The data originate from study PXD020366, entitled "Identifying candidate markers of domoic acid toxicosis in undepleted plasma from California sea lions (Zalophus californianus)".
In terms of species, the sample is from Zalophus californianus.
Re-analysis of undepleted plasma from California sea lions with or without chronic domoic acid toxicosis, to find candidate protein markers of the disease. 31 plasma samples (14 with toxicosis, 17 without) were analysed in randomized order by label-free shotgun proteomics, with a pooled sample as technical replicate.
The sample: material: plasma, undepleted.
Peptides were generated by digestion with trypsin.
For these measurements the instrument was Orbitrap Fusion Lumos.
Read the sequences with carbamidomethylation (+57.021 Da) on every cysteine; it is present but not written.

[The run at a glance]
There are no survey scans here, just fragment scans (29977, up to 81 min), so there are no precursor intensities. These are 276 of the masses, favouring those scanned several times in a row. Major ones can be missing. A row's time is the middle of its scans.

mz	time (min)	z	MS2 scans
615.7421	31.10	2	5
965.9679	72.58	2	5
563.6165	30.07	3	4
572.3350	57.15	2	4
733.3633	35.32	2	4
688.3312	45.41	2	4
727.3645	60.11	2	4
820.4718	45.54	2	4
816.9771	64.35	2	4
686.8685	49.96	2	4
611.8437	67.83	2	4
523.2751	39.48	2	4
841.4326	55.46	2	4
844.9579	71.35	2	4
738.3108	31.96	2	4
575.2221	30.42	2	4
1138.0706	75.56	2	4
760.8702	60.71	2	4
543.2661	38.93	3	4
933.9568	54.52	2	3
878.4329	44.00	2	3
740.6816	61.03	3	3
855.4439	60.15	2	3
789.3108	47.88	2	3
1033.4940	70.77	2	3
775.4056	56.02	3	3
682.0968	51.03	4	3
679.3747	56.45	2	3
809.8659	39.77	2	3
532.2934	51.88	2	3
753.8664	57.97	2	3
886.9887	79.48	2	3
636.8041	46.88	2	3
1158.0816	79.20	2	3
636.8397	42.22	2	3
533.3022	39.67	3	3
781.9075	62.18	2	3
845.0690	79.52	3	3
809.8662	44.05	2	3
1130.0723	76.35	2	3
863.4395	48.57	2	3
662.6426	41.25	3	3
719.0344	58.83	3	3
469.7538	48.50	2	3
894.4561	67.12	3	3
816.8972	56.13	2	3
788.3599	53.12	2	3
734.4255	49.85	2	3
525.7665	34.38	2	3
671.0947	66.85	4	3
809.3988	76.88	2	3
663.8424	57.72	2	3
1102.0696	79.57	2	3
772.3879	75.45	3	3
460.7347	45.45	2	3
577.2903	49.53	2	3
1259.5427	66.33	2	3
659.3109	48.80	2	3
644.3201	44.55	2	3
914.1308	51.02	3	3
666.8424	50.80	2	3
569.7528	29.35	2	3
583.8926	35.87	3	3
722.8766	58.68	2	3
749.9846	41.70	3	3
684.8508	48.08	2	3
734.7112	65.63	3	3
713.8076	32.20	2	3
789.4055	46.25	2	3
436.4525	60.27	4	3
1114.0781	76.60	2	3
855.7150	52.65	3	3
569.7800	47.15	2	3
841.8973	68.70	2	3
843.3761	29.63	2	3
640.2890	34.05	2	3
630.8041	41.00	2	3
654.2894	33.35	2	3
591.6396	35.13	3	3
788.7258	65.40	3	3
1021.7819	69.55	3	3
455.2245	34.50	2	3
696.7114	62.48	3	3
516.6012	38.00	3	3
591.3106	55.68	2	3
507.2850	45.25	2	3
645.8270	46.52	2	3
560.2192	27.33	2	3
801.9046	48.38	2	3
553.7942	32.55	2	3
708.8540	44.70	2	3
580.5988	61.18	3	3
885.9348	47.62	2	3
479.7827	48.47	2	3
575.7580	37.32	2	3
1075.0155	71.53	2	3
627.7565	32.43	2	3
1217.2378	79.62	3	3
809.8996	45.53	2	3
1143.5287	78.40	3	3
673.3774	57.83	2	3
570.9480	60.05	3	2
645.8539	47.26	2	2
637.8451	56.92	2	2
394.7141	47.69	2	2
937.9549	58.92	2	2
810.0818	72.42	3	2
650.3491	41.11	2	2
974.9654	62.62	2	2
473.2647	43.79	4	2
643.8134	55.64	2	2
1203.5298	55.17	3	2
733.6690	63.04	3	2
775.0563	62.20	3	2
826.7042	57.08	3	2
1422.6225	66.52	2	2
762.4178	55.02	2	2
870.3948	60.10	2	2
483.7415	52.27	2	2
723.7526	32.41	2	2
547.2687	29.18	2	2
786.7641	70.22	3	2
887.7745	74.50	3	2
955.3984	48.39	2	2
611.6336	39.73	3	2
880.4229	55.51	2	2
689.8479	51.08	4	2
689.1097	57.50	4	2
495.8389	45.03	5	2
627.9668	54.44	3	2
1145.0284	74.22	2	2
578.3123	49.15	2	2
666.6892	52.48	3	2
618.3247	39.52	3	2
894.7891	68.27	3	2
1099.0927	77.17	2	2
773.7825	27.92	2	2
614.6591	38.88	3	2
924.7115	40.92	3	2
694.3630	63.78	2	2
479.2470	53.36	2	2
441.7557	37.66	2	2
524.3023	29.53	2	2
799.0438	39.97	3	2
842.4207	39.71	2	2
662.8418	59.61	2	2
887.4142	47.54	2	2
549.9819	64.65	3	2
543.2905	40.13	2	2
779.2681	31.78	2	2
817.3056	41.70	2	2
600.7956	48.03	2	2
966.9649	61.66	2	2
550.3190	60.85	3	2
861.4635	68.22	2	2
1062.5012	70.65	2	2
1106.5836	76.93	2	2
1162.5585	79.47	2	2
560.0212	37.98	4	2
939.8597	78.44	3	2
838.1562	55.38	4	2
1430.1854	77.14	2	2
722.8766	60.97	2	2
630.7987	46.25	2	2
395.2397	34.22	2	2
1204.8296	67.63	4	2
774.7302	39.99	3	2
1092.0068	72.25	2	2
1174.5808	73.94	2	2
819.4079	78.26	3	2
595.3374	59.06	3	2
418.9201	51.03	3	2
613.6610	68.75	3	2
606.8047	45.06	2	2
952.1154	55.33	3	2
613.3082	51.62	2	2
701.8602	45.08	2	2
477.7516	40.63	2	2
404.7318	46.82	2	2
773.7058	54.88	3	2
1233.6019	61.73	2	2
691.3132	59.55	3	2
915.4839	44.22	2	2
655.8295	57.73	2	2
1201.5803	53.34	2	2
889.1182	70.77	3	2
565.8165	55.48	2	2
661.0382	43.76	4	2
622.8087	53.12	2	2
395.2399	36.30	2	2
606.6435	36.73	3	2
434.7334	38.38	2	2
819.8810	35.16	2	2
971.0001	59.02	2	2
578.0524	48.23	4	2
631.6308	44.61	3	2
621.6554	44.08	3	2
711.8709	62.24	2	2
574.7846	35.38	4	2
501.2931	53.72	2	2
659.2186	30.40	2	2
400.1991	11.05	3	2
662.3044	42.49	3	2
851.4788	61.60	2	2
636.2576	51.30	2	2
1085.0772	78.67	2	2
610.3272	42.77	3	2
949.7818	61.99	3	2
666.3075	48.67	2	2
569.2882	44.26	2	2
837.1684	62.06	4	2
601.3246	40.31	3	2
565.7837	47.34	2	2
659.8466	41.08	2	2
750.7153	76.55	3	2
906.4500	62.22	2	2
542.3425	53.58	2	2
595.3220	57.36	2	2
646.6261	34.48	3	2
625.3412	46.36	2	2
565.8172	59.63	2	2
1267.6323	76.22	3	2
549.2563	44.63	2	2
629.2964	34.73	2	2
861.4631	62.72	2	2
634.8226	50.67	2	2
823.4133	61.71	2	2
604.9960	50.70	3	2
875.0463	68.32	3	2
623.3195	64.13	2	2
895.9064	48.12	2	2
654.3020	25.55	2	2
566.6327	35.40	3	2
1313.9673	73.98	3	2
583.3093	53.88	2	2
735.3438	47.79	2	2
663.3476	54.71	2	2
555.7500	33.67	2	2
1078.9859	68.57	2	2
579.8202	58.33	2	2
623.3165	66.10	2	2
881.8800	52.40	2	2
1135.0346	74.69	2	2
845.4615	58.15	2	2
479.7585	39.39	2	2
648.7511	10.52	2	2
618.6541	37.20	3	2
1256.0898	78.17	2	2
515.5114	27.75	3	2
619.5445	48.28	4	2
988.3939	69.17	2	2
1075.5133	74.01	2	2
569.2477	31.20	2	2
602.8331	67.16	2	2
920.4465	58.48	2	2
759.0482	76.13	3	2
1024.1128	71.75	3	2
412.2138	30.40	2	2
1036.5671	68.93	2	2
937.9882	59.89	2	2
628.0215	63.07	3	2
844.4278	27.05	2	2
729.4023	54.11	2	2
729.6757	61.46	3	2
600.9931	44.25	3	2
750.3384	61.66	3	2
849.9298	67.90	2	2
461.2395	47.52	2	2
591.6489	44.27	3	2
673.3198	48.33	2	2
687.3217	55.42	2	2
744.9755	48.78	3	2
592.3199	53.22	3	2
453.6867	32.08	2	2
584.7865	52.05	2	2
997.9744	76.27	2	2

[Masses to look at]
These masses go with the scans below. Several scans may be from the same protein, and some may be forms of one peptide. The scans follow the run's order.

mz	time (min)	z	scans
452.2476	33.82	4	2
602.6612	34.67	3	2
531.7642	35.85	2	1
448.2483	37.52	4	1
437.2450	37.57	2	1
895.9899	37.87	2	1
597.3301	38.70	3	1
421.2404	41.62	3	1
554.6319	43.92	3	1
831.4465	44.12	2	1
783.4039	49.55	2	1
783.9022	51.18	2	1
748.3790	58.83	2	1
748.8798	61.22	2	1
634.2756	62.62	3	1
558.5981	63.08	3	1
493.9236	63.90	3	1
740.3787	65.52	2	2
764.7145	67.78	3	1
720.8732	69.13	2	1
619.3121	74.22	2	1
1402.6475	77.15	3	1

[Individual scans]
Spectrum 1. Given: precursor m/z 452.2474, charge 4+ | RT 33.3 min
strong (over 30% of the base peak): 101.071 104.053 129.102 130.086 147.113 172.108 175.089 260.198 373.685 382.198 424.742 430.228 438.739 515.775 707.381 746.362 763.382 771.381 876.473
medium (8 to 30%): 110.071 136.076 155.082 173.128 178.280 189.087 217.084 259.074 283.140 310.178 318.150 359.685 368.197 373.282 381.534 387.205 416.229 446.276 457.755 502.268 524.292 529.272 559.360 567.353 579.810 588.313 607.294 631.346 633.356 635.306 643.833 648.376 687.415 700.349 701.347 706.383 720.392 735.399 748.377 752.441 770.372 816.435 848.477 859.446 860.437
Peak labels: 147.11 -> y_1; 260.20 -> y_2; 373.28 -> y_3; 648.38 -> y_5; 529.27 -> b_4; 763.38 -> b_6; 382.20 -> b_6++; 876.47 -> b_7; 438.74 -> b_7++; 515.78 -> b_9++; 579.81 -> b_10++; 643.83 -> b_11++; 129.10 -> y_1-H2O; 130.09 -> y_1-NH3; 631.35 -> y_5-NH3; 816.44 -> y_7-NH3; 746.36 -> b_6-NH3; 373.69 -> b_6-NH3++; 859.45 -> b_7-NH3; 430.23 -> b_7-NH3++; 848.48 -> a_7; 155.08 -> internal PG; 283.14 -> internal PGQ; 502.27 -> internal QM[Oxidation]IL; 101.07 -> imm Q; 104.05 -> imm M; 110.07 -> imm H
Ranking:
- KDERPHLPGQQM[Oxidation]ILK | very high, 99%

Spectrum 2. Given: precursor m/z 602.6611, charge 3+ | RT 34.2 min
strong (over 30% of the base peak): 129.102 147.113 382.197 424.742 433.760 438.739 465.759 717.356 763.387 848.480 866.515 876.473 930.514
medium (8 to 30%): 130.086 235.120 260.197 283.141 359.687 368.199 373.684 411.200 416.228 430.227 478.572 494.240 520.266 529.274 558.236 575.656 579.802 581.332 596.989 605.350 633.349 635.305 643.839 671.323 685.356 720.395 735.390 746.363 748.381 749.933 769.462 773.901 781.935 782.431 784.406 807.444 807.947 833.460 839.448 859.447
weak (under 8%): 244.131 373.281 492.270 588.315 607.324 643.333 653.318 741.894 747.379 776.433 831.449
The same neutral mass as scan 1, at another charge. The peaks in common include that scan's b_6++, b_7, b_7++, b_10++, b_11++, y_1, y_2 and y_3.
Peak labels: 147.11 -> y_1; 260.20 -> y_2; 373.28 -> y_3; 776.43 -> y_6; 833.46 -> y_7; 930.51 -> y_8; 465.76 -> y_8++; 781.94 -> y_13++; 839.45 -> y_14++; 244.13 -> b_2; 529.27 -> b_4; 763.39 -> b_6; 382.20 -> b_6++; 876.47 -> b_7; 438.74 -> b_7++; 579.80 -> b_10++; 643.84 -> b_11++; 717.36 -> b_12++; 773.90 -> b_13++; 129.10 -> y_1-H2O; 130.09 -> y_1-NH3; 769.46 -> y_7-CH4SO; 866.52 -> y_8-CH4SO; 433.76 -> y_8-CH4SO++; 749.93 -> y_13-CH4SO++; 807.44 -> y_14-CH4SO++; 746.36 -> b_6-NH3; 373.68 -> b_6-NH3++; 859.45 -> b_7-NH3; 430.23 -> b_7-NH3++; 735.39 -> a_6; 848.48 -> a_7; 581.33 -> prec-CH4SO+++; 596.99 -> prec-NH3+++; 235.12 -> internal PH; 283.14 -> internal PGQ; 411.20 -> internal PGQQ; 520.27 -> internal ERPH; 558.24 -> internal PGQQM[Oxidation]; 671.32 -> internal PGQQM[Oxidation]I; 782.43 -> y_13++ M+1; 807.95 -> y_14-CH4SO++ M+1
Ranking:
- KDERPHLPGQQM[Oxidation]ILK | very high, 99%

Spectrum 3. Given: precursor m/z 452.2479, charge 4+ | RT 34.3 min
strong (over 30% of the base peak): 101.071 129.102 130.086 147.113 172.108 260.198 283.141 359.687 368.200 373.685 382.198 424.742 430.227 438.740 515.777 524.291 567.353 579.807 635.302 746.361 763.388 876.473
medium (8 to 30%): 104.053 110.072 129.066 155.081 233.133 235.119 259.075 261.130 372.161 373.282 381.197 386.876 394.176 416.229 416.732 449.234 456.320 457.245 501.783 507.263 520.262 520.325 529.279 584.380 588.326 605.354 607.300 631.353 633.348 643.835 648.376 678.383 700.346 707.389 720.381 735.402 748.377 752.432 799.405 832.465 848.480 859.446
Same neutral mass as scan 2, at another charge and at about the same time. The peaks in common include that scan's b_6++, b_7, b_7++, b_10++, b_11++, y_1, y_2 and y_3.
Peak labels: 147.11 -> y_1; 260.20 -> y_2; 373.28 -> y_3; 648.38 -> y_5; 529.28 -> b_4; 763.39 -> b_6; 382.20 -> b_6++; 876.47 -> b_7; 438.74 -> b_7++; 515.78 -> b_9++; 579.81 -> b_10++; 386.88 -> b_10+++; 643.84 -> b_11++; 129.10 -> y_1-H2O; 130.09 -> y_1-NH3; 456.32 -> y_4-CH4SO; 584.38 -> y_5-CH4SO; 631.35 -> y_5-NH3; 457.25 -> y_8-NH3++; 746.36 -> b_6-NH3; 373.69 -> b_6-NH3++; 859.45 -> b_7-NH3; 430.23 -> b_7-NH3++; 507.26 -> b_9-NH3++; 848.48 -> a_7; 155.08 -> internal PG; 233.13 -> internal M[Oxidation]I-CO; 235.12 -> internal PH; 261.13 -> internal M[Oxidation]I; 283.14 -> internal PGQ; 520.26 -> internal ERPH; 101.07 -> imm Q; 104.05 -> imm M; 110.07 -> imm H
Ranking:
- KDERPHLPGQQM[Oxidation]ILK | very high, 99%

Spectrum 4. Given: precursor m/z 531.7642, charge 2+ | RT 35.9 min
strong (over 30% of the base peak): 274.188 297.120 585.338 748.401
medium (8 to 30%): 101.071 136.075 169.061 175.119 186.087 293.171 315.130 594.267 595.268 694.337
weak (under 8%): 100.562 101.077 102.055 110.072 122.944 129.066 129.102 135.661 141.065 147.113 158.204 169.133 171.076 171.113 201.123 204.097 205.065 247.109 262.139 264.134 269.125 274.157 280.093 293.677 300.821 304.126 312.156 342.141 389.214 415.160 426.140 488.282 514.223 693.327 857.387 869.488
Peak labels: 175.12 -> y_1; 274.19 -> y_2; 389.21 -> y_3; 488.28 -> y_4; 585.34 -> y_5; 293.17 -> y_5++; 748.40 -> y_6; 315.13 -> b_3; 169.06 -> b_2-H2O; 297.12 -> b_3-H2O; 102.06 -> a_1; 186.09 -> internal GQ; 312.16 -> internal PVD; 101.07 -> imm Q; 136.08 -> imm Y
Ranking:
- EGQYPVDVR | very high, 99%

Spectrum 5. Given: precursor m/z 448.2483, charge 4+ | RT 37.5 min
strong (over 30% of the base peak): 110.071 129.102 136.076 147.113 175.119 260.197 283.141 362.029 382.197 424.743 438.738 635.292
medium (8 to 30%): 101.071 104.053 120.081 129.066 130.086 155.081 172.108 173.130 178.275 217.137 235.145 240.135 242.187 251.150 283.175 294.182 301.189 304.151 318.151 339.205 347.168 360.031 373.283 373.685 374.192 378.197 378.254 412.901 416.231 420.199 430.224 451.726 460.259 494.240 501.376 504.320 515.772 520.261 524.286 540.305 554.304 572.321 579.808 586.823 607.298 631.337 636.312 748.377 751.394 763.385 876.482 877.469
Against scan 1, this peptide measures about 16.00 Da lighter. Recurring here: that scan's b_6++, b_7, b_7++, b_9++, b_10++, y_1, y_2 and y_3.
Peak labels: 147.11 -> y_1; 260.20 -> y_2; 373.28 -> y_3; 504.32 -> y_4; 763.39 -> b_6; 382.20 -> b_6++; 876.48 -> b_7; 438.74 -> b_7++; 515.77 -> b_9++; 579.81 -> b_10++; 129.10 -> y_1-H2O; 130.09 -> y_1-NH3; 242.19 -> y_2-H2O; 373.69 -> b_6-NH3++; 430.22 -> b_7-NH3++; 283.14 -> internal PGQ; 520.26 -> internal ERPH; 101.07 -> imm Q; 104.05 -> imm M; 110.07 -> imm H
Ranking:
- KDERPHLPGQQMILK | very high, 99%

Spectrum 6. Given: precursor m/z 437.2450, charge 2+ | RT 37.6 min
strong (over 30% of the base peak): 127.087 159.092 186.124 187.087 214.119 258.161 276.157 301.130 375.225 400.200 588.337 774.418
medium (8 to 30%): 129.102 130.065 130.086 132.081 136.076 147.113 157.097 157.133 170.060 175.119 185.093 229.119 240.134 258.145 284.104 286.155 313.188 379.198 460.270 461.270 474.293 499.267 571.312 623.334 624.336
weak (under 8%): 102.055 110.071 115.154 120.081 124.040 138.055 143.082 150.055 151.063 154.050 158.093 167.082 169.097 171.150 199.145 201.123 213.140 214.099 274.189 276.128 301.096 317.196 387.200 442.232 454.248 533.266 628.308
Peak labels: 147.11 -> y_1; 276.16 -> y_2; 375.23 -> y_3; 474.29 -> y_4; 588.34 -> y_5; 774.42 -> y_6; 286.16 -> b_2; 400.20 -> b_3; 499.27 -> b_4; 129.10 -> y_1-H2O; 130.09 -> y_1-NH3; 258.15 -> y_2-H2O; 571.31 -> y_5-NH3; 379.20 -> y_6-NH3++; 258.16 -> a_2; 171.15 -> internal VV-CO; 186.12 -> internal NV-CO; 199.15 -> internal VV; 201.12 -> internal VE-CO; 214.12 -> internal NV; 229.12 -> internal VE; 301.13 -> internal WN; 313.19 -> internal NVV; 442.23 -> internal NVVE; 102.06 -> imm E; 159.09 -> imm W
Ranking:
- VWNVVEK | very high, 99%

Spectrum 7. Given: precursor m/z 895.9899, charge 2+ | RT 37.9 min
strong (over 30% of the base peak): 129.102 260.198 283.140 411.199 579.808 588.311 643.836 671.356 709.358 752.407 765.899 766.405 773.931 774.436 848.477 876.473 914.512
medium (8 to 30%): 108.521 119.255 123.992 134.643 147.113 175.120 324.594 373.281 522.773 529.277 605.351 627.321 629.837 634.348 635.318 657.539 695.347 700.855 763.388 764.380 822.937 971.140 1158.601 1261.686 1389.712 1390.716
Peak labels: 147.11 -> y_1; 260.20 -> y_2; 373.28 -> y_3; 914.51 -> y_8; 773.93 -> y_13++; 529.28 -> b_4; 763.39 -> b_6; 876.47 -> b_7; 1158.60 -> b_10; 579.81 -> b_10++; 643.84 -> b_11++; 709.36 -> b_12++; 765.90 -> b_13++; 129.10 -> y_1-H2O; 822.94 -> y_14-NH3++; 635.32 -> b_11-NH3++; 848.48 -> a_7; 283.14 -> internal PGQ; 411.20 -> internal PGQQ; 766.41 -> b_13++ M+1; 774.44 -> y_13++ M+1
Ranking:
- KDERPHLPGQQMILK via the M+1 peak | very high, 99%

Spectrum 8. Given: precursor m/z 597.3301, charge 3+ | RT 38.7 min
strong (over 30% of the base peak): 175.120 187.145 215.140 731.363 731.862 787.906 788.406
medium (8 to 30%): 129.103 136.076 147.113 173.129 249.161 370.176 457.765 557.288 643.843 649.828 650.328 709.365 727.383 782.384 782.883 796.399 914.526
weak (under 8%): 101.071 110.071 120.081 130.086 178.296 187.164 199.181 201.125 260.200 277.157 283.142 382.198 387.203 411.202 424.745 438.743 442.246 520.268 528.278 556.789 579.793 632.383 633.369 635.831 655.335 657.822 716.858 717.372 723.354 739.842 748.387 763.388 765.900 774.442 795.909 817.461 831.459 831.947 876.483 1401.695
The same neutral mass as scan 5, in a different charge state. Recurring here: that scan's b_6, b_6++, b_7, b_7++, y_1 and y_2.
Peak labels: 147.11 -> y_1; 260.20 -> y_2; 187.15 -> y_3++; 632.38 -> y_5; 817.46 -> y_7; 914.53 -> y_8; 457.77 -> y_8++; 831.46 -> y_14++; 763.39 -> b_6; 382.20 -> b_6++; 876.48 -> b_7; 438.74 -> b_7++; 579.79 -> b_10++; 643.84 -> b_11++; 709.37 -> b_12++; 765.90 -> b_13++; 129.10 -> y_1-H2O; 130.09 -> y_1-NH3; 283.14 -> internal PGQ; 411.20 -> internal PGQQ; 520.27 -> internal ERPH; 101.07 -> imm Q; 110.07 -> imm H
Ranking:
- KDERPHLPGQQMILK | very high, 99%

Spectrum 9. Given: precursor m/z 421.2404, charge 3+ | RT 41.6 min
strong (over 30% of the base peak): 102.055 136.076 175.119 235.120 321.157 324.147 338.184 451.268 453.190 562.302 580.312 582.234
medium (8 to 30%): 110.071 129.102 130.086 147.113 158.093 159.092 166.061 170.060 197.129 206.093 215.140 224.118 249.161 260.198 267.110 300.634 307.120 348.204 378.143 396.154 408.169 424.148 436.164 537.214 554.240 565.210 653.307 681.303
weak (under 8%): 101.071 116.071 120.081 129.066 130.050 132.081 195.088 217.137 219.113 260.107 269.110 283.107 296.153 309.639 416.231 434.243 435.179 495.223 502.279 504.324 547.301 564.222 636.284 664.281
Against scan 5, the neutral mass is about 528.26 Da lighter. Recurring here: that scan's y_1, y_2 and y_4. Moved by the same mass: scan 5's b_6 to 235.12 (b_2 here).
Peak labels: 147.11 -> y_1; 260.20 -> y_2; 504.32 -> y_4; 235.12 -> b_2; 348.20 -> b_3; 502.28 -> b_5; 129.10 -> y_1-H2O; 130.09 -> y_1-NH3; 101.07 -> imm Q; 110.07 -> imm H
Ranking:
- PHLPGQQMILK | moderate, 80%

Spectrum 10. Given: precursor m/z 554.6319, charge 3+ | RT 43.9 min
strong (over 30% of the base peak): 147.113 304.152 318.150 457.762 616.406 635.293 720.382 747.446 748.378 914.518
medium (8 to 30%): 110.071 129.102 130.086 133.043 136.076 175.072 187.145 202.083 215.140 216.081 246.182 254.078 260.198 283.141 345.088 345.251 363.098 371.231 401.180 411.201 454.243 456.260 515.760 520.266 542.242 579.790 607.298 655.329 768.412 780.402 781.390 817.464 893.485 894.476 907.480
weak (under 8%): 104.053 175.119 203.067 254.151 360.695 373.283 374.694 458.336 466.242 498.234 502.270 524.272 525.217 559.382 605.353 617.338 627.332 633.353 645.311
Relative to scan 5, the neutral mass is about 128.09 Da lighter. The peaks in common include that scan's y_1, y_2 and y_3. Shifted by that mass, divided by the ion's charge: scan 5's b_6 to 635.29 (b_5 here), b_6++ to 318.15 (b_5++ here), b_7 to 748.38 (b_6 here), b_7++ to 374.69 (b_6++ here), b_10++ to 515.76 (b_9++ here).
Peak labels: 147.11 -> y_1; 260.20 -> y_2; 373.28 -> y_3; 187.15 -> y_3++; 817.46 -> y_7; 914.52 -> y_8; 457.76 -> y_8++; 401.18 -> b_3; 498.23 -> b_4; 635.29 -> b_5; 318.15 -> b_5++; 748.38 -> b_6; 374.69 -> b_6++; 515.76 -> b_9++; 579.79 -> b_10++; 645.31 -> b_11++; 129.10 -> y_1-H2O; 130.09 -> y_1-NH3; 607.30 -> a_5; 720.38 -> a_6; 283.14 -> internal PGQ; 411.20 -> internal PGQQ; 520.27 -> internal ERPH; 542.24 -> internal PGQQM; 655.33 -> internal PGQQMI; 104.05 -> imm M; 110.07 -> imm H
Ranking:
- DERPHLPGQQMILK | very high, 99%
Probably co-isolated: DSCMGTLVVK, charge 2, m/z 555.27; its peaks: 203.07 -> b_2; 246.18 -> y_2; 345.25 -> y_3; 363.10 -> b_3; 458.34 -> y_4; 559.38 -> y_5; 616.41 -> y_6; 747.45 -> y_7; 907.48 -> y_8

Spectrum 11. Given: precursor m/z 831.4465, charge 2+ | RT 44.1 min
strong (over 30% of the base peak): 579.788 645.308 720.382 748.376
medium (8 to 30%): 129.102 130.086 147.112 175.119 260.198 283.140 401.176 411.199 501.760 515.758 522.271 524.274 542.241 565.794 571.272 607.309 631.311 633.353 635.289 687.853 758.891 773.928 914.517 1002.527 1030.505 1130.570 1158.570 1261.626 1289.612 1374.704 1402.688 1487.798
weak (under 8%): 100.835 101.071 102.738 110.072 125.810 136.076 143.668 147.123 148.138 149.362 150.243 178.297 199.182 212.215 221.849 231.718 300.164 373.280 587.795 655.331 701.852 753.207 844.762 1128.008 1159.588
Same neutral mass as scan 10, in a different charge state and at about the same time. The peaks in common include scan 10's b_6, b_9++, b_10++, b_11++, y_1, y_2, y_3 and y_8.
Peak labels: 147.11 -> y_1; 260.20 -> y_2; 373.28 -> y_3; 914.52 -> y_8; 773.93 -> y_13++; 401.18 -> b_3; 635.29 -> b_5; 748.38 -> b_6; 1030.51 -> b_9; 515.76 -> b_9++; 1158.57 -> b_10; 579.79 -> b_10++; 1289.61 -> b_11; 645.31 -> b_11++; 1402.69 -> b_12; 701.85 -> b_12++; 129.10 -> y_1-H2O; 130.09 -> y_1-NH3; 571.27 -> b_10-NH3++; 720.38 -> a_6; 1130.57 -> a_10; 1374.70 -> a_12; 283.14 -> internal PGQ; 411.20 -> internal PGQQ; 542.24 -> internal PGQQM; 101.07 -> imm Q; 110.07 -> imm H
Ranking:
- DERPHLPGQQMILK | very high, 99%

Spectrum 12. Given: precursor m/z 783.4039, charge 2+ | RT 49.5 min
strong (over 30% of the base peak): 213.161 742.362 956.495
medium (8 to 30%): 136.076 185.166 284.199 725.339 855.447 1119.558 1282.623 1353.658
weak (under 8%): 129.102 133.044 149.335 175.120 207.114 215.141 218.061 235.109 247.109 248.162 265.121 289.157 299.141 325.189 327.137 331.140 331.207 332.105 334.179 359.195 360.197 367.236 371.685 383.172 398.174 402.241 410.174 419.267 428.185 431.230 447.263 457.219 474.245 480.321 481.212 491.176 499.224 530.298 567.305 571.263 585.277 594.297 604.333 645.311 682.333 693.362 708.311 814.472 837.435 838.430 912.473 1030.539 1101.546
Peak labels: 175.12 -> y_1; 360.20 -> y_3; 474.25 -> y_4; 645.31 -> y_6; 742.36 -> y_7; 371.69 -> y_7++; 855.45 -> y_8; 956.50 -> y_9; 1119.56 -> y_10; 1282.62 -> y_11; 1353.66 -> y_12; 213.16 -> b_2; 284.20 -> b_3; 447.26 -> b_4; 457.22 -> y_4-NH3; 571.26 -> y_5-NH3; 725.34 -> y_7-NH3; 1101.55 -> y_10-H2O; 693.36 -> b_6-H2O; 185.17 -> a_2; 419.27 -> a_4; 207.11 -> internal AY-CO; 215.14 -> internal TL; 235.11 -> internal AY; 247.11 -> internal YT-H2O; 265.12 -> internal YT; 299.14 -> internal YY-CO; 327.14 -> internal YY; 334.18 -> internal VAY; 383.17 -> internal PGNN; 398.17 -> internal AYY; 410.17 -> internal YYT-H2O; 428.19 -> internal YYT; 499.22 -> internal AYYT; 136.08 -> imm Y
Ranking:
- LVAYYTLPGNNGQR | very high, 99%

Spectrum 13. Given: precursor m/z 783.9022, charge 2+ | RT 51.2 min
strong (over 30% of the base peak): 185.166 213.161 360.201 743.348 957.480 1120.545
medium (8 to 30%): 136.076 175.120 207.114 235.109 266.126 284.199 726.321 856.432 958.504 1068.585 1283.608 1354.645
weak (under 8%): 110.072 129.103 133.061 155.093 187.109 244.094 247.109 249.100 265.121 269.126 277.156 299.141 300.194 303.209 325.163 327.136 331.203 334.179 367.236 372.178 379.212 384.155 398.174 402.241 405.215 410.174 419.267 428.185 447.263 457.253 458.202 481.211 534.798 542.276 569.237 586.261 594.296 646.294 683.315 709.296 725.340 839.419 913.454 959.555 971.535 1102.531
Against scan 12, the neutral mass is about 1.00 Da heavier. The peaks in common include scan 12's b_2, b_3, b_4, y_1 and y_3. Moved by the same mass, divided by the ion's charge: that scan's y_6 to 646.29, y_7 to 743.35, y_7++ to 372.18, y_8 to 856.43, y_9 to 957.48.
Peak labels: 175.12 -> y_1; 360.20 -> y_3; 646.29 -> y_6; 743.35 -> y_7; 372.18 -> y_7++; 856.43 -> y_8; 957.48 -> y_9; 1120.55 -> y_10; 1283.61 -> y_11; 1354.65 -> y_12; 213.16 -> b_2; 284.20 -> b_3; 447.26 -> b_4; 458.20 -> y_4-NH3; 726.32 -> y_7-NH3; 1102.53 -> y_10-H2O; 185.17 -> a_2; 419.27 -> a_4; 207.11 -> internal AY-CO; 235.11 -> internal AY; 247.11 -> internal YT-H2O; 265.12 -> internal YT; 269.13 -> internal PGN; 299.14 -> internal YY-CO; 327.14 -> internal YY; 334.18 -> internal VAY; 384.16 -> internal PGNN[Deamidated]; 398.17 -> internal AYY; 410.17 -> internal YYT-H2O; 428.19 -> internal YYT; 569.24 -> internal PGNN[Deamidated]GQ; 136.08 -> imm Y
Ranking:
- LVAYYTLPGNN[Deamidated]GQR | very high, 98%

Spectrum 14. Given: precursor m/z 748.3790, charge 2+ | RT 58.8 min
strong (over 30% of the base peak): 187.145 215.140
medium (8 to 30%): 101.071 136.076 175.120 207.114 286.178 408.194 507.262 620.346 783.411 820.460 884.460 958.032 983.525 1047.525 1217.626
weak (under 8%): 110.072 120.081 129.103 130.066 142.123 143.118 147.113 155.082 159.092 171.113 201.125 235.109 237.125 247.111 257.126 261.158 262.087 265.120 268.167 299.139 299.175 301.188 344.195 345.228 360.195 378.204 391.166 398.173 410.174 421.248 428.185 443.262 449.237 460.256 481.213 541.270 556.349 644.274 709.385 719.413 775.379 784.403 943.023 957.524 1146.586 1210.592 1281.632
Peak labels: 147.11 -> y_1; 261.16 -> y_2; 408.19 -> y_3; 507.26 -> y_4; 620.35 -> y_5; 783.41 -> y_6; 884.46 -> y_7; 1047.53 -> y_8; 1210.59 -> y_9; 1281.63 -> y_10; 215.14 -> b_2; 286.18 -> b_3; 449.24 -> b_4; 129.10 -> y_1-H2O; 344.20 -> y_3-CH4SO; 391.17 -> y_3-NH3; 443.26 -> y_4-CH4SO; 556.35 -> y_5-CH4SO; 719.41 -> y_6-CH4SO; 820.46 -> y_7-CH4SO; 983.53 -> y_8-CH4SO; 1146.59 -> y_9-CH4SO; 1217.63 -> y_10-CH4SO; 268.17 -> b_3-H2O; 187.15 -> a_2; 421.25 -> a_4; 207.11 -> internal AY-CO; 235.11 -> internal AY; 237.13 -> internal YT-CO; 247.11 -> internal VM[Oxidation]; 262.09 -> internal M[Oxidation]N; 265.12 -> internal YT; 360.20 -> internal LVM[Oxidation]; 378.20 -> internal TYL; 398.17 -> internal AYY; 410.17 -> internal YYT-H2O; 428.19 -> internal YYT; 541.27 -> internal YTYL; 136.08 -> imm Y
Ranking:
- TIAYYTYLVM[Oxidation]NK | very high, 99%

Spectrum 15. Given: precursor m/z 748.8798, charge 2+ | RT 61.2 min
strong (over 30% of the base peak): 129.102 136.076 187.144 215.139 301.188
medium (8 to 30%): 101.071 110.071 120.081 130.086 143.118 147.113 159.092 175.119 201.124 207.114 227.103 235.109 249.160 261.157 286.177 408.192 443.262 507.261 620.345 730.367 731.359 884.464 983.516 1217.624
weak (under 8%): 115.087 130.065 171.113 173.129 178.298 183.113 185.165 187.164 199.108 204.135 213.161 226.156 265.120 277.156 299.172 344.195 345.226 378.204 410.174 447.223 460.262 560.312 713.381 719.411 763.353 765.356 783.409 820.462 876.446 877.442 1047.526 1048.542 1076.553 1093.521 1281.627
Peak labels: 147.11 -> y_1; 261.16 -> y_2; 408.19 -> y_3; 507.26 -> y_4; 620.35 -> y_5; 783.41 -> y_6; 884.46 -> y_7; 1047.53 -> y_8; 1281.63 -> y_10; 215.14 -> b_2; 286.18 -> b_3; 129.10 -> y_1-H2O; 130.09 -> y_1-NH3; 344.20 -> y_3-CH4SO; 443.26 -> y_4-CH4SO; 719.41 -> y_6-CH4SO; 820.46 -> y_7-CH4SO; 983.52 -> y_8-CH4SO; 1217.62 -> y_10-CH4SO; 187.14 -> a_2; 185.17 -> internal LV-CO; 207.11 -> internal AY-CO; 213.16 -> internal LV; 235.11 -> internal AY; 249.16 -> internal YL-CO; 265.12 -> internal YT; 277.16 -> internal YL; 378.20 -> internal TYL; 136.08 -> imm Y
Ranking:
- TIAYYTYLVM[Oxidation]NK via the M+1 peak | very high, 99%

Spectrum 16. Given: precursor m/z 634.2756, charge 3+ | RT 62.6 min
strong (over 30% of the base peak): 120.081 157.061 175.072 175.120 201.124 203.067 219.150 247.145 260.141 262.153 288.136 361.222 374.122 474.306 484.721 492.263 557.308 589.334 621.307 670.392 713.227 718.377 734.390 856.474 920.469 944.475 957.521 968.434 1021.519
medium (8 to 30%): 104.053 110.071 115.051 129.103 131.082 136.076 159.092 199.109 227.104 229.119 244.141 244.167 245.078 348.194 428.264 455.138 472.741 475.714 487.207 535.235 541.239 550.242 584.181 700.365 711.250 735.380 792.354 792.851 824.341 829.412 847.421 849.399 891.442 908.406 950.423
Peak labels: 175.12 -> y_1; 262.15 -> y_2; 361.22 -> y_3; 474.31 -> y_4; 589.33 -> y_5; 718.38 -> y_6; 847.42 -> y_7; 944.48 -> y_8; 472.74 -> y_8++; 203.07 -> b_2; 455.14 -> b_4; 584.18 -> b_5; 713.23 -> b_6; 244.14 -> y_2-H2O; 700.37 -> y_6-H2O; 829.41 -> y_7-H2O; 175.07 -> a_2; 374.12 -> internal EED; 487.21 -> internal EEDI; 104.05 -> imm M
Ranking:
- SDLDEEIMPEEDIVSR with an aluminium ion in place of three protons (+23.958 Da); the site is not settled | high, 90%

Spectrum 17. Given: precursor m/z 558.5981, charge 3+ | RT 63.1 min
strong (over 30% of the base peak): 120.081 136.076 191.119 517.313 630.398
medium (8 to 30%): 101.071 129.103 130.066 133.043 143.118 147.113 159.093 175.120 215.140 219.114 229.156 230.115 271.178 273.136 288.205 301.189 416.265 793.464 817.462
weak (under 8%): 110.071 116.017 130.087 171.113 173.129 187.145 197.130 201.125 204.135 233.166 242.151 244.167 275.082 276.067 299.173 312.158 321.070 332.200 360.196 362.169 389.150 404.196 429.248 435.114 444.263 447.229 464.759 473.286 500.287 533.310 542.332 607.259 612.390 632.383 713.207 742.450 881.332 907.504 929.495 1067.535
Peak labels: 175.12 -> y_1; 288.21 -> y_2; 416.27 -> y_3; 517.31 -> y_4; 630.40 -> y_5; 793.46 -> y_6; 907.50 -> y_7; 1067.54 -> y_8; 219.11 -> b_2; 332.20 -> b_3; 447.23 -> b_4; 607.26 -> b_5; 881.33 -> b_7; 271.18 -> y_2-NH3; 500.29 -> y_4-NH3; 612.39 -> y_5-H2O; 191.12 -> a_2; 187.15 -> internal IT-CO; 197.13 -> internal IT-H2O; 215.14 -> internal IT; 230.12 -> internal TQ; 242.15 -> internal QL; 275.08 -> internal CN; 276.07 -> internal DC; 321.07 -> internal CC; 389.15 -> internal LDC; 435.11 -> internal CCN; 101.07 -> imm Q; 120.08 -> imm F; 133.04 -> imm C(cam); 136.08 -> imm Y
Ranking:
- AFLDCCNYITQLR | very high, 99%

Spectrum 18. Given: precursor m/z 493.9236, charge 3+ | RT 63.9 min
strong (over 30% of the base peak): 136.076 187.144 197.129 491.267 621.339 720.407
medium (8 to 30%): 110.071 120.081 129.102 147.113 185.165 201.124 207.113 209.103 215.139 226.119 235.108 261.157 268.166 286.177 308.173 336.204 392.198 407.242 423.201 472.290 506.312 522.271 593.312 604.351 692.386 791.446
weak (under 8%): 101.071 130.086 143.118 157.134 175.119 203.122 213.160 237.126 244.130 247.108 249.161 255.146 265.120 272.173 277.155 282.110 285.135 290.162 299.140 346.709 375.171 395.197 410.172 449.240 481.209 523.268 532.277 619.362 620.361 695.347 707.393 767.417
Compared with scan 14, this peptide measures about 15.99 Da lighter. The peaks in common include scan 14's b_2, b_3, b_4, y_1 and y_2. Moved by the same mass: that scan's y_3 to 392.20, y_4 to 491.27, y_5 to 604.35, y_6 to 767.42.
Peak labels: 147.11 -> y_1; 261.16 -> y_2; 392.20 -> y_3; 491.27 -> y_4; 604.35 -> y_5; 767.42 -> y_6; 215.14 -> b_2; 286.18 -> b_3; 449.24 -> b_4; 129.10 -> y_1-H2O; 130.09 -> y_1-NH3; 244.13 -> y_2-NH3; 375.17 -> y_3-NH3; 197.13 -> b_2-H2O; 268.17 -> b_3-H2O; 695.35 -> b_6-H2O; 187.14 -> a_2; 185.17 -> internal LV-CO; 207.11 -> internal AY-CO; 213.16 -> internal LV; 235.11 -> internal AY; 237.13 -> internal YT-CO; 247.11 -> internal YT-H2O; 249.16 -> internal YL-CO; 265.12 -> internal YT; 277.16 -> internal YL; 136.08 -> imm Y
Ranking:
- TIAYYTYLVMNK | very high, 99%

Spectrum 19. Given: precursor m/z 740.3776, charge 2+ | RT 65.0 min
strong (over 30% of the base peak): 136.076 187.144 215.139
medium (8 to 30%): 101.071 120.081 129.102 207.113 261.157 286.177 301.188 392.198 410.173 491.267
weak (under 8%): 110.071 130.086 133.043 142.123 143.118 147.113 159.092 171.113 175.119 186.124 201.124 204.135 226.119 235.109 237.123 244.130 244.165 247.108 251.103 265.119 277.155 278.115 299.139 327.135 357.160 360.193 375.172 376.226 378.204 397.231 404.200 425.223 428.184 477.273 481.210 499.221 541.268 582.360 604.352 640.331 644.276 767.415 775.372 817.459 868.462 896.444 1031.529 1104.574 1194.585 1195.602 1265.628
Same neutral mass as scan 18, at another charge. The peaks in common include that scan's b_2, b_3, y_1, y_2, y_3, y_4, y_5 and y_6.
Peak labels: 147.11 -> y_1; 261.16 -> y_2; 392.20 -> y_3; 491.27 -> y_4; 604.35 -> y_5; 767.42 -> y_6; 868.46 -> y_7; 1031.53 -> y_8; 1194.59 -> y_9; 1265.63 -> y_10; 215.14 -> b_2; 286.18 -> b_3; 129.10 -> y_1-H2O; 130.09 -> y_1-NH3; 244.13 -> y_2-NH3; 375.17 -> y_3-NH3; 187.14 -> a_2; 207.11 -> internal AY-CO; 235.11 -> internal AY; 237.12 -> internal YT-CO; 247.11 -> internal YT-H2O; 265.12 -> internal YT; 277.16 -> internal YL; 299.14 -> internal YY-CO; 327.14 -> internal YY; 360.19 -> internal TYL-H2O; 376.23 -> internal YLV; 378.20 -> internal TYL; 410.17 -> internal YYT-H2O; 428.18 -> internal YYT; 477.27 -> internal TYLV; 499.22 -> internal AYYT; 541.27 -> internal YTYL; 136.08 -> imm Y
Ranking:
- TIAYYTYLVMNK | very high, 99%

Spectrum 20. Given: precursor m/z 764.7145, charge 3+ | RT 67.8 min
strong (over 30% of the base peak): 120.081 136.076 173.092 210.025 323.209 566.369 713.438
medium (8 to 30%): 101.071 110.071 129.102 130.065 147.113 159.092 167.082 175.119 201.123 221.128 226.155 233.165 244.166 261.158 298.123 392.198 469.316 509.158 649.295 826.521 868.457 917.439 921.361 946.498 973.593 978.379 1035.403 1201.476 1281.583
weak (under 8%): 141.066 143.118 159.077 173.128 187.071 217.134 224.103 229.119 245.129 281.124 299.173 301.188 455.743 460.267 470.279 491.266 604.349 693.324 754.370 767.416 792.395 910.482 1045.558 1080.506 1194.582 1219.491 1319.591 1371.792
Peak labels: 147.11 -> y_1; 261.16 -> y_2; 392.20 -> y_3; 491.27 -> y_4; 604.35 -> y_5; 767.42 -> y_6; 868.46 -> y_7; 1194.58 -> y_9; 187.07 -> b_2; 129.10 -> y_1-H2O; 159.08 -> a_2; 101.07 -> imm Q; 136.08 -> imm Y
Ranking:
- ADPNQERTIAYYTYLVMNK via the M+2 peak | high, 90%

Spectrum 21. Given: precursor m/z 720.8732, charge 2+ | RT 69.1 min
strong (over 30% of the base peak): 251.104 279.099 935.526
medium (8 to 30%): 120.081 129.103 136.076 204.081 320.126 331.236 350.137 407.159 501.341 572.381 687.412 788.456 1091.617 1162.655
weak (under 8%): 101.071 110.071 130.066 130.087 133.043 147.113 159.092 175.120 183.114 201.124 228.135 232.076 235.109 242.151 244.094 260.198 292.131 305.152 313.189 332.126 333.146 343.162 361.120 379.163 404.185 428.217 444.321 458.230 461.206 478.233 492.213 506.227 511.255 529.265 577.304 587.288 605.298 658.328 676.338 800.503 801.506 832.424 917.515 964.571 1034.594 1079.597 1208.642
Peak labels: 147.11 -> y_1; 260.20 -> y_2; 331.24 -> y_3; 444.32 -> y_4; 501.34 -> y_5; 572.38 -> y_6; 687.41 -> y_7; 788.46 -> y_8; 935.53 -> y_9; 1034.59 -> y_10; 1091.62 -> y_11; 1162.66 -> y_12; 279.10 -> b_2; 350.14 -> b_3; 407.16 -> b_4; 506.23 -> b_5; 129.10 -> y_1-H2O; 130.09 -> y_1-NH3; 917.52 -> y_9-H2O; 332.13 -> b_3-H2O; 251.10 -> a_2; 379.16 -> a_4; 478.23 -> a_5; 228.14 -> internal AGV; 235.11 -> internal YA; 242.15 -> internal AGL; 244.09 -> internal DAG; 292.13 -> internal YAG; 313.19 -> internal AGLA; 120.08 -> imm F; 136.08 -> imm Y
Ranking:
- DYAGVFTDAGLALK | very high, 99%

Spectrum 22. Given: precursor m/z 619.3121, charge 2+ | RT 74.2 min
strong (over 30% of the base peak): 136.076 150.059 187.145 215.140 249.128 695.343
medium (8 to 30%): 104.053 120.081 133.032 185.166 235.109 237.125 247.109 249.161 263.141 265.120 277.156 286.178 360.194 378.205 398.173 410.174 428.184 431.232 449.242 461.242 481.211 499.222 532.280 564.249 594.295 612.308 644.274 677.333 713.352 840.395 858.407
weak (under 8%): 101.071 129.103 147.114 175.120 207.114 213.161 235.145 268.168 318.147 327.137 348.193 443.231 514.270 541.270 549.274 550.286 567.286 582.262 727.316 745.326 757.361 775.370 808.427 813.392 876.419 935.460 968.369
Relative to scan 19, the neutral mass is about 242.13 Da lighter. The peaks in common include scan 19's b_2 and b_3. Shifted by that mass: that scan's y_4 to 249.13 (y_2 here).
Peak labels: 150.06 -> y_1; 249.13 -> y_2; 215.14 -> b_2; 286.18 -> b_3; 449.24 -> b_4; 612.31 -> b_5; 713.35 -> b_6; 876.42 -> b_7; 268.17 -> b_3-H2O; 431.23 -> b_4-H2O; 594.30 -> b_5-H2O; 695.34 -> b_6-H2O; 858.41 -> b_7-H2O; 187.15 -> a_2; 185.17 -> internal LV-CO; 207.11 -> internal AY-CO; 213.16 -> internal LV; 235.11 -> internal AY; 237.13 -> internal YT-CO; 247.11 -> internal YT-H2O; 249.16 -> internal YL-CO; 265.12 -> internal YT; 277.16 -> internal YL; 327.14 -> internal YY; 348.19 -> internal IAY; 360.19 -> internal TYL-H2O; 378.21 -> internal TYL; 398.17 -> internal AYY; 410.17 -> internal YYT-H2O; 428.18 -> internal YYT; 499.22 -> internal AYYT; 541.27 -> internal YTYL; 104.05 -> imm M; 136.08 -> imm Y
Ranking:
- TIAYYTYLVM | very high, 99%

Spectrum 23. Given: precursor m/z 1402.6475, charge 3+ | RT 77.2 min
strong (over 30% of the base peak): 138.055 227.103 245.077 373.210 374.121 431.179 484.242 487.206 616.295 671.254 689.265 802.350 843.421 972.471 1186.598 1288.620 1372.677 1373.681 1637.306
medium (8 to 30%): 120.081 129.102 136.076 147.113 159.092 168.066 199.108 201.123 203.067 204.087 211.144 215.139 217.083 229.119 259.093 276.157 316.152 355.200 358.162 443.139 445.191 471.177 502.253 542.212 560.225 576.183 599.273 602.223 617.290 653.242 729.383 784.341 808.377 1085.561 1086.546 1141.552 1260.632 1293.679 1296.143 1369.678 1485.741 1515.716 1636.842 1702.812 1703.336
Peak labels: 147.11 -> y_1; 276.16 -> y_2; 373.21 -> y_3; 502.25 -> y_4; 616.30 -> y_5; 729.38 -> y_6; 843.42 -> y_7; 972.47 -> y_8; 1085.56 -> y_9; 1186.60 -> y_10; 1372.68 -> y_11; 1296.14 -> y_21++; 1637.31 -> y_27++; 1702.81 -> y_28++; 203.07 -> b_2; 316.15 -> b_3; 431.18 -> b_4; 560.23 -> b_5; 689.27 -> b_6; 802.35 -> b_7; 129.10 -> y_1-H2O; 355.20 -> y_3-H2O; 484.24 -> y_4-H2O; 599.27 -> y_5-NH3; 1515.72 -> y_25-NH3++; 542.21 -> b_5-H2O; 671.25 -> b_6-H2O; 784.34 -> b_7-H2O; 199.11 -> internal PE-CO; 201.12 -> internal DL-CO; 215.14 -> internal TI; 217.08 -> internal SQ[Deamidated]; 227.10 -> internal PE; 229.12 -> internal DL; 245.08 -> internal DE; 259.09 -> internal EE; 358.16 -> internal LDE; 374.12 -> internal DEE; 471.18 -> internal PEED; 487.21 -> internal LDEE; 120.08 -> imm F; 159.09 -> imm W; 1373.68 -> y_11 M+1
Ranking:
- SDLDEEIMPEEDIVSRSQ[Deamidated]FPESWLWTIENLNEPEK | high, 90%

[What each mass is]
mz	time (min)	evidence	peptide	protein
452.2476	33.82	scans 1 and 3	KDERPHLPGQQM[Oxidation]ILK	Complement C3 (A0A6J2C6Z1)
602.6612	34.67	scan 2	KDERPHLPGQQM[Oxidation]ILK	Complement C3 (A0A6J2C6Z1)
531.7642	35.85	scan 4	EGQYPVDVR	Complement C3 (A0A6J2C6Z1)
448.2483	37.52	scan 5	KDERPHLPGQQMILK	Complement C3 (A0A6J2C6Z1)
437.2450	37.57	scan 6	VWNVVEK	Complement C3 (A0A6J2C6Z1)
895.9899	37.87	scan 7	KDERPHLPGQQMILK via the M+1 peak	Complement C3 (A0A6J2C6Z1)
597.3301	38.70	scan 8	KDERPHLPGQQMILK	Complement C3 (A0A6J2C6Z1)
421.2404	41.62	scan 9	PHLPGQQMILK (uncertain)	Complement C3 (A0A6J2C6Z1), if the peptide is right
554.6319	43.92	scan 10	DERPHLPGQQMILK	Complement C3 (A0A6J2C6Z1)
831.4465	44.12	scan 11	DERPHLPGQQMILK	Complement C3 (A0A6J2C6Z1)
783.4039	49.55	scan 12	LVAYYTLPGNNGQR	Complement C3 (A0A6J2C6Z1)
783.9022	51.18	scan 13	LVAYYTLPGNN[Deamidated]GQR	Complement C3 (A0A6J2C6Z1)
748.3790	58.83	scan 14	TIAYYTYLVM[Oxidation]NK	Complement C3 (A0A6J2C6Z1)
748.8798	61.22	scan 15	TIAYYTYLVM[Oxidation]NK via the M+1 peak	Complement C3 (A0A6J2C6Z1)
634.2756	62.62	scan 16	SDLDEEIMPEEDIVSR plus an aluminium ion in place of three protons (+23.958 Da), site not determined	Complement C3 (A0A6J2C6Z1)
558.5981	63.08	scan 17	AFLDCCNYITQLR	Complement C3 (A0A6J2C6Z1)
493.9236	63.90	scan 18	TIAYYTYLVMNK	Complement C3 (A0A6J2C6Z1)
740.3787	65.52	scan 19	TIAYYTYLVMNK	Complement C3 (A0A6J2C6Z1)
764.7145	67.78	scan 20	ADPNQERTIAYYTYLVMNK via the M+2 peak	Complement C3 (A0A6J2C6Z1)
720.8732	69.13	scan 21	DYAGVFTDAGLALK	Complement C3 (A0A6J2C6Z1)
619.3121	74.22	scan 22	TIAYYTYLVM	Complement C3 (A0A6J2C6Z1)
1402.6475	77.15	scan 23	SDLDEEIMPEEDIVSRSQ[Deamidated]FPESWLWTIENLNEPEK	Complement C3 (A0A6J2C6Z1)

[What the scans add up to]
- Scans 1, 2, 3, 4, 5, 6, 7, 8, 10, 11, 12, 13, 14, 15, 16, 17, 18, 19, 20, 21, 22 and 23: 12 peptides of Complement C3 (C3, A0A6J2C6Z1). These scans cover residues 476-494, 528-541, 567-581, 613-619, 631-644, 680-688, 722-734 and 748-782 of its 1661 residues. Scan 9 may belong here too.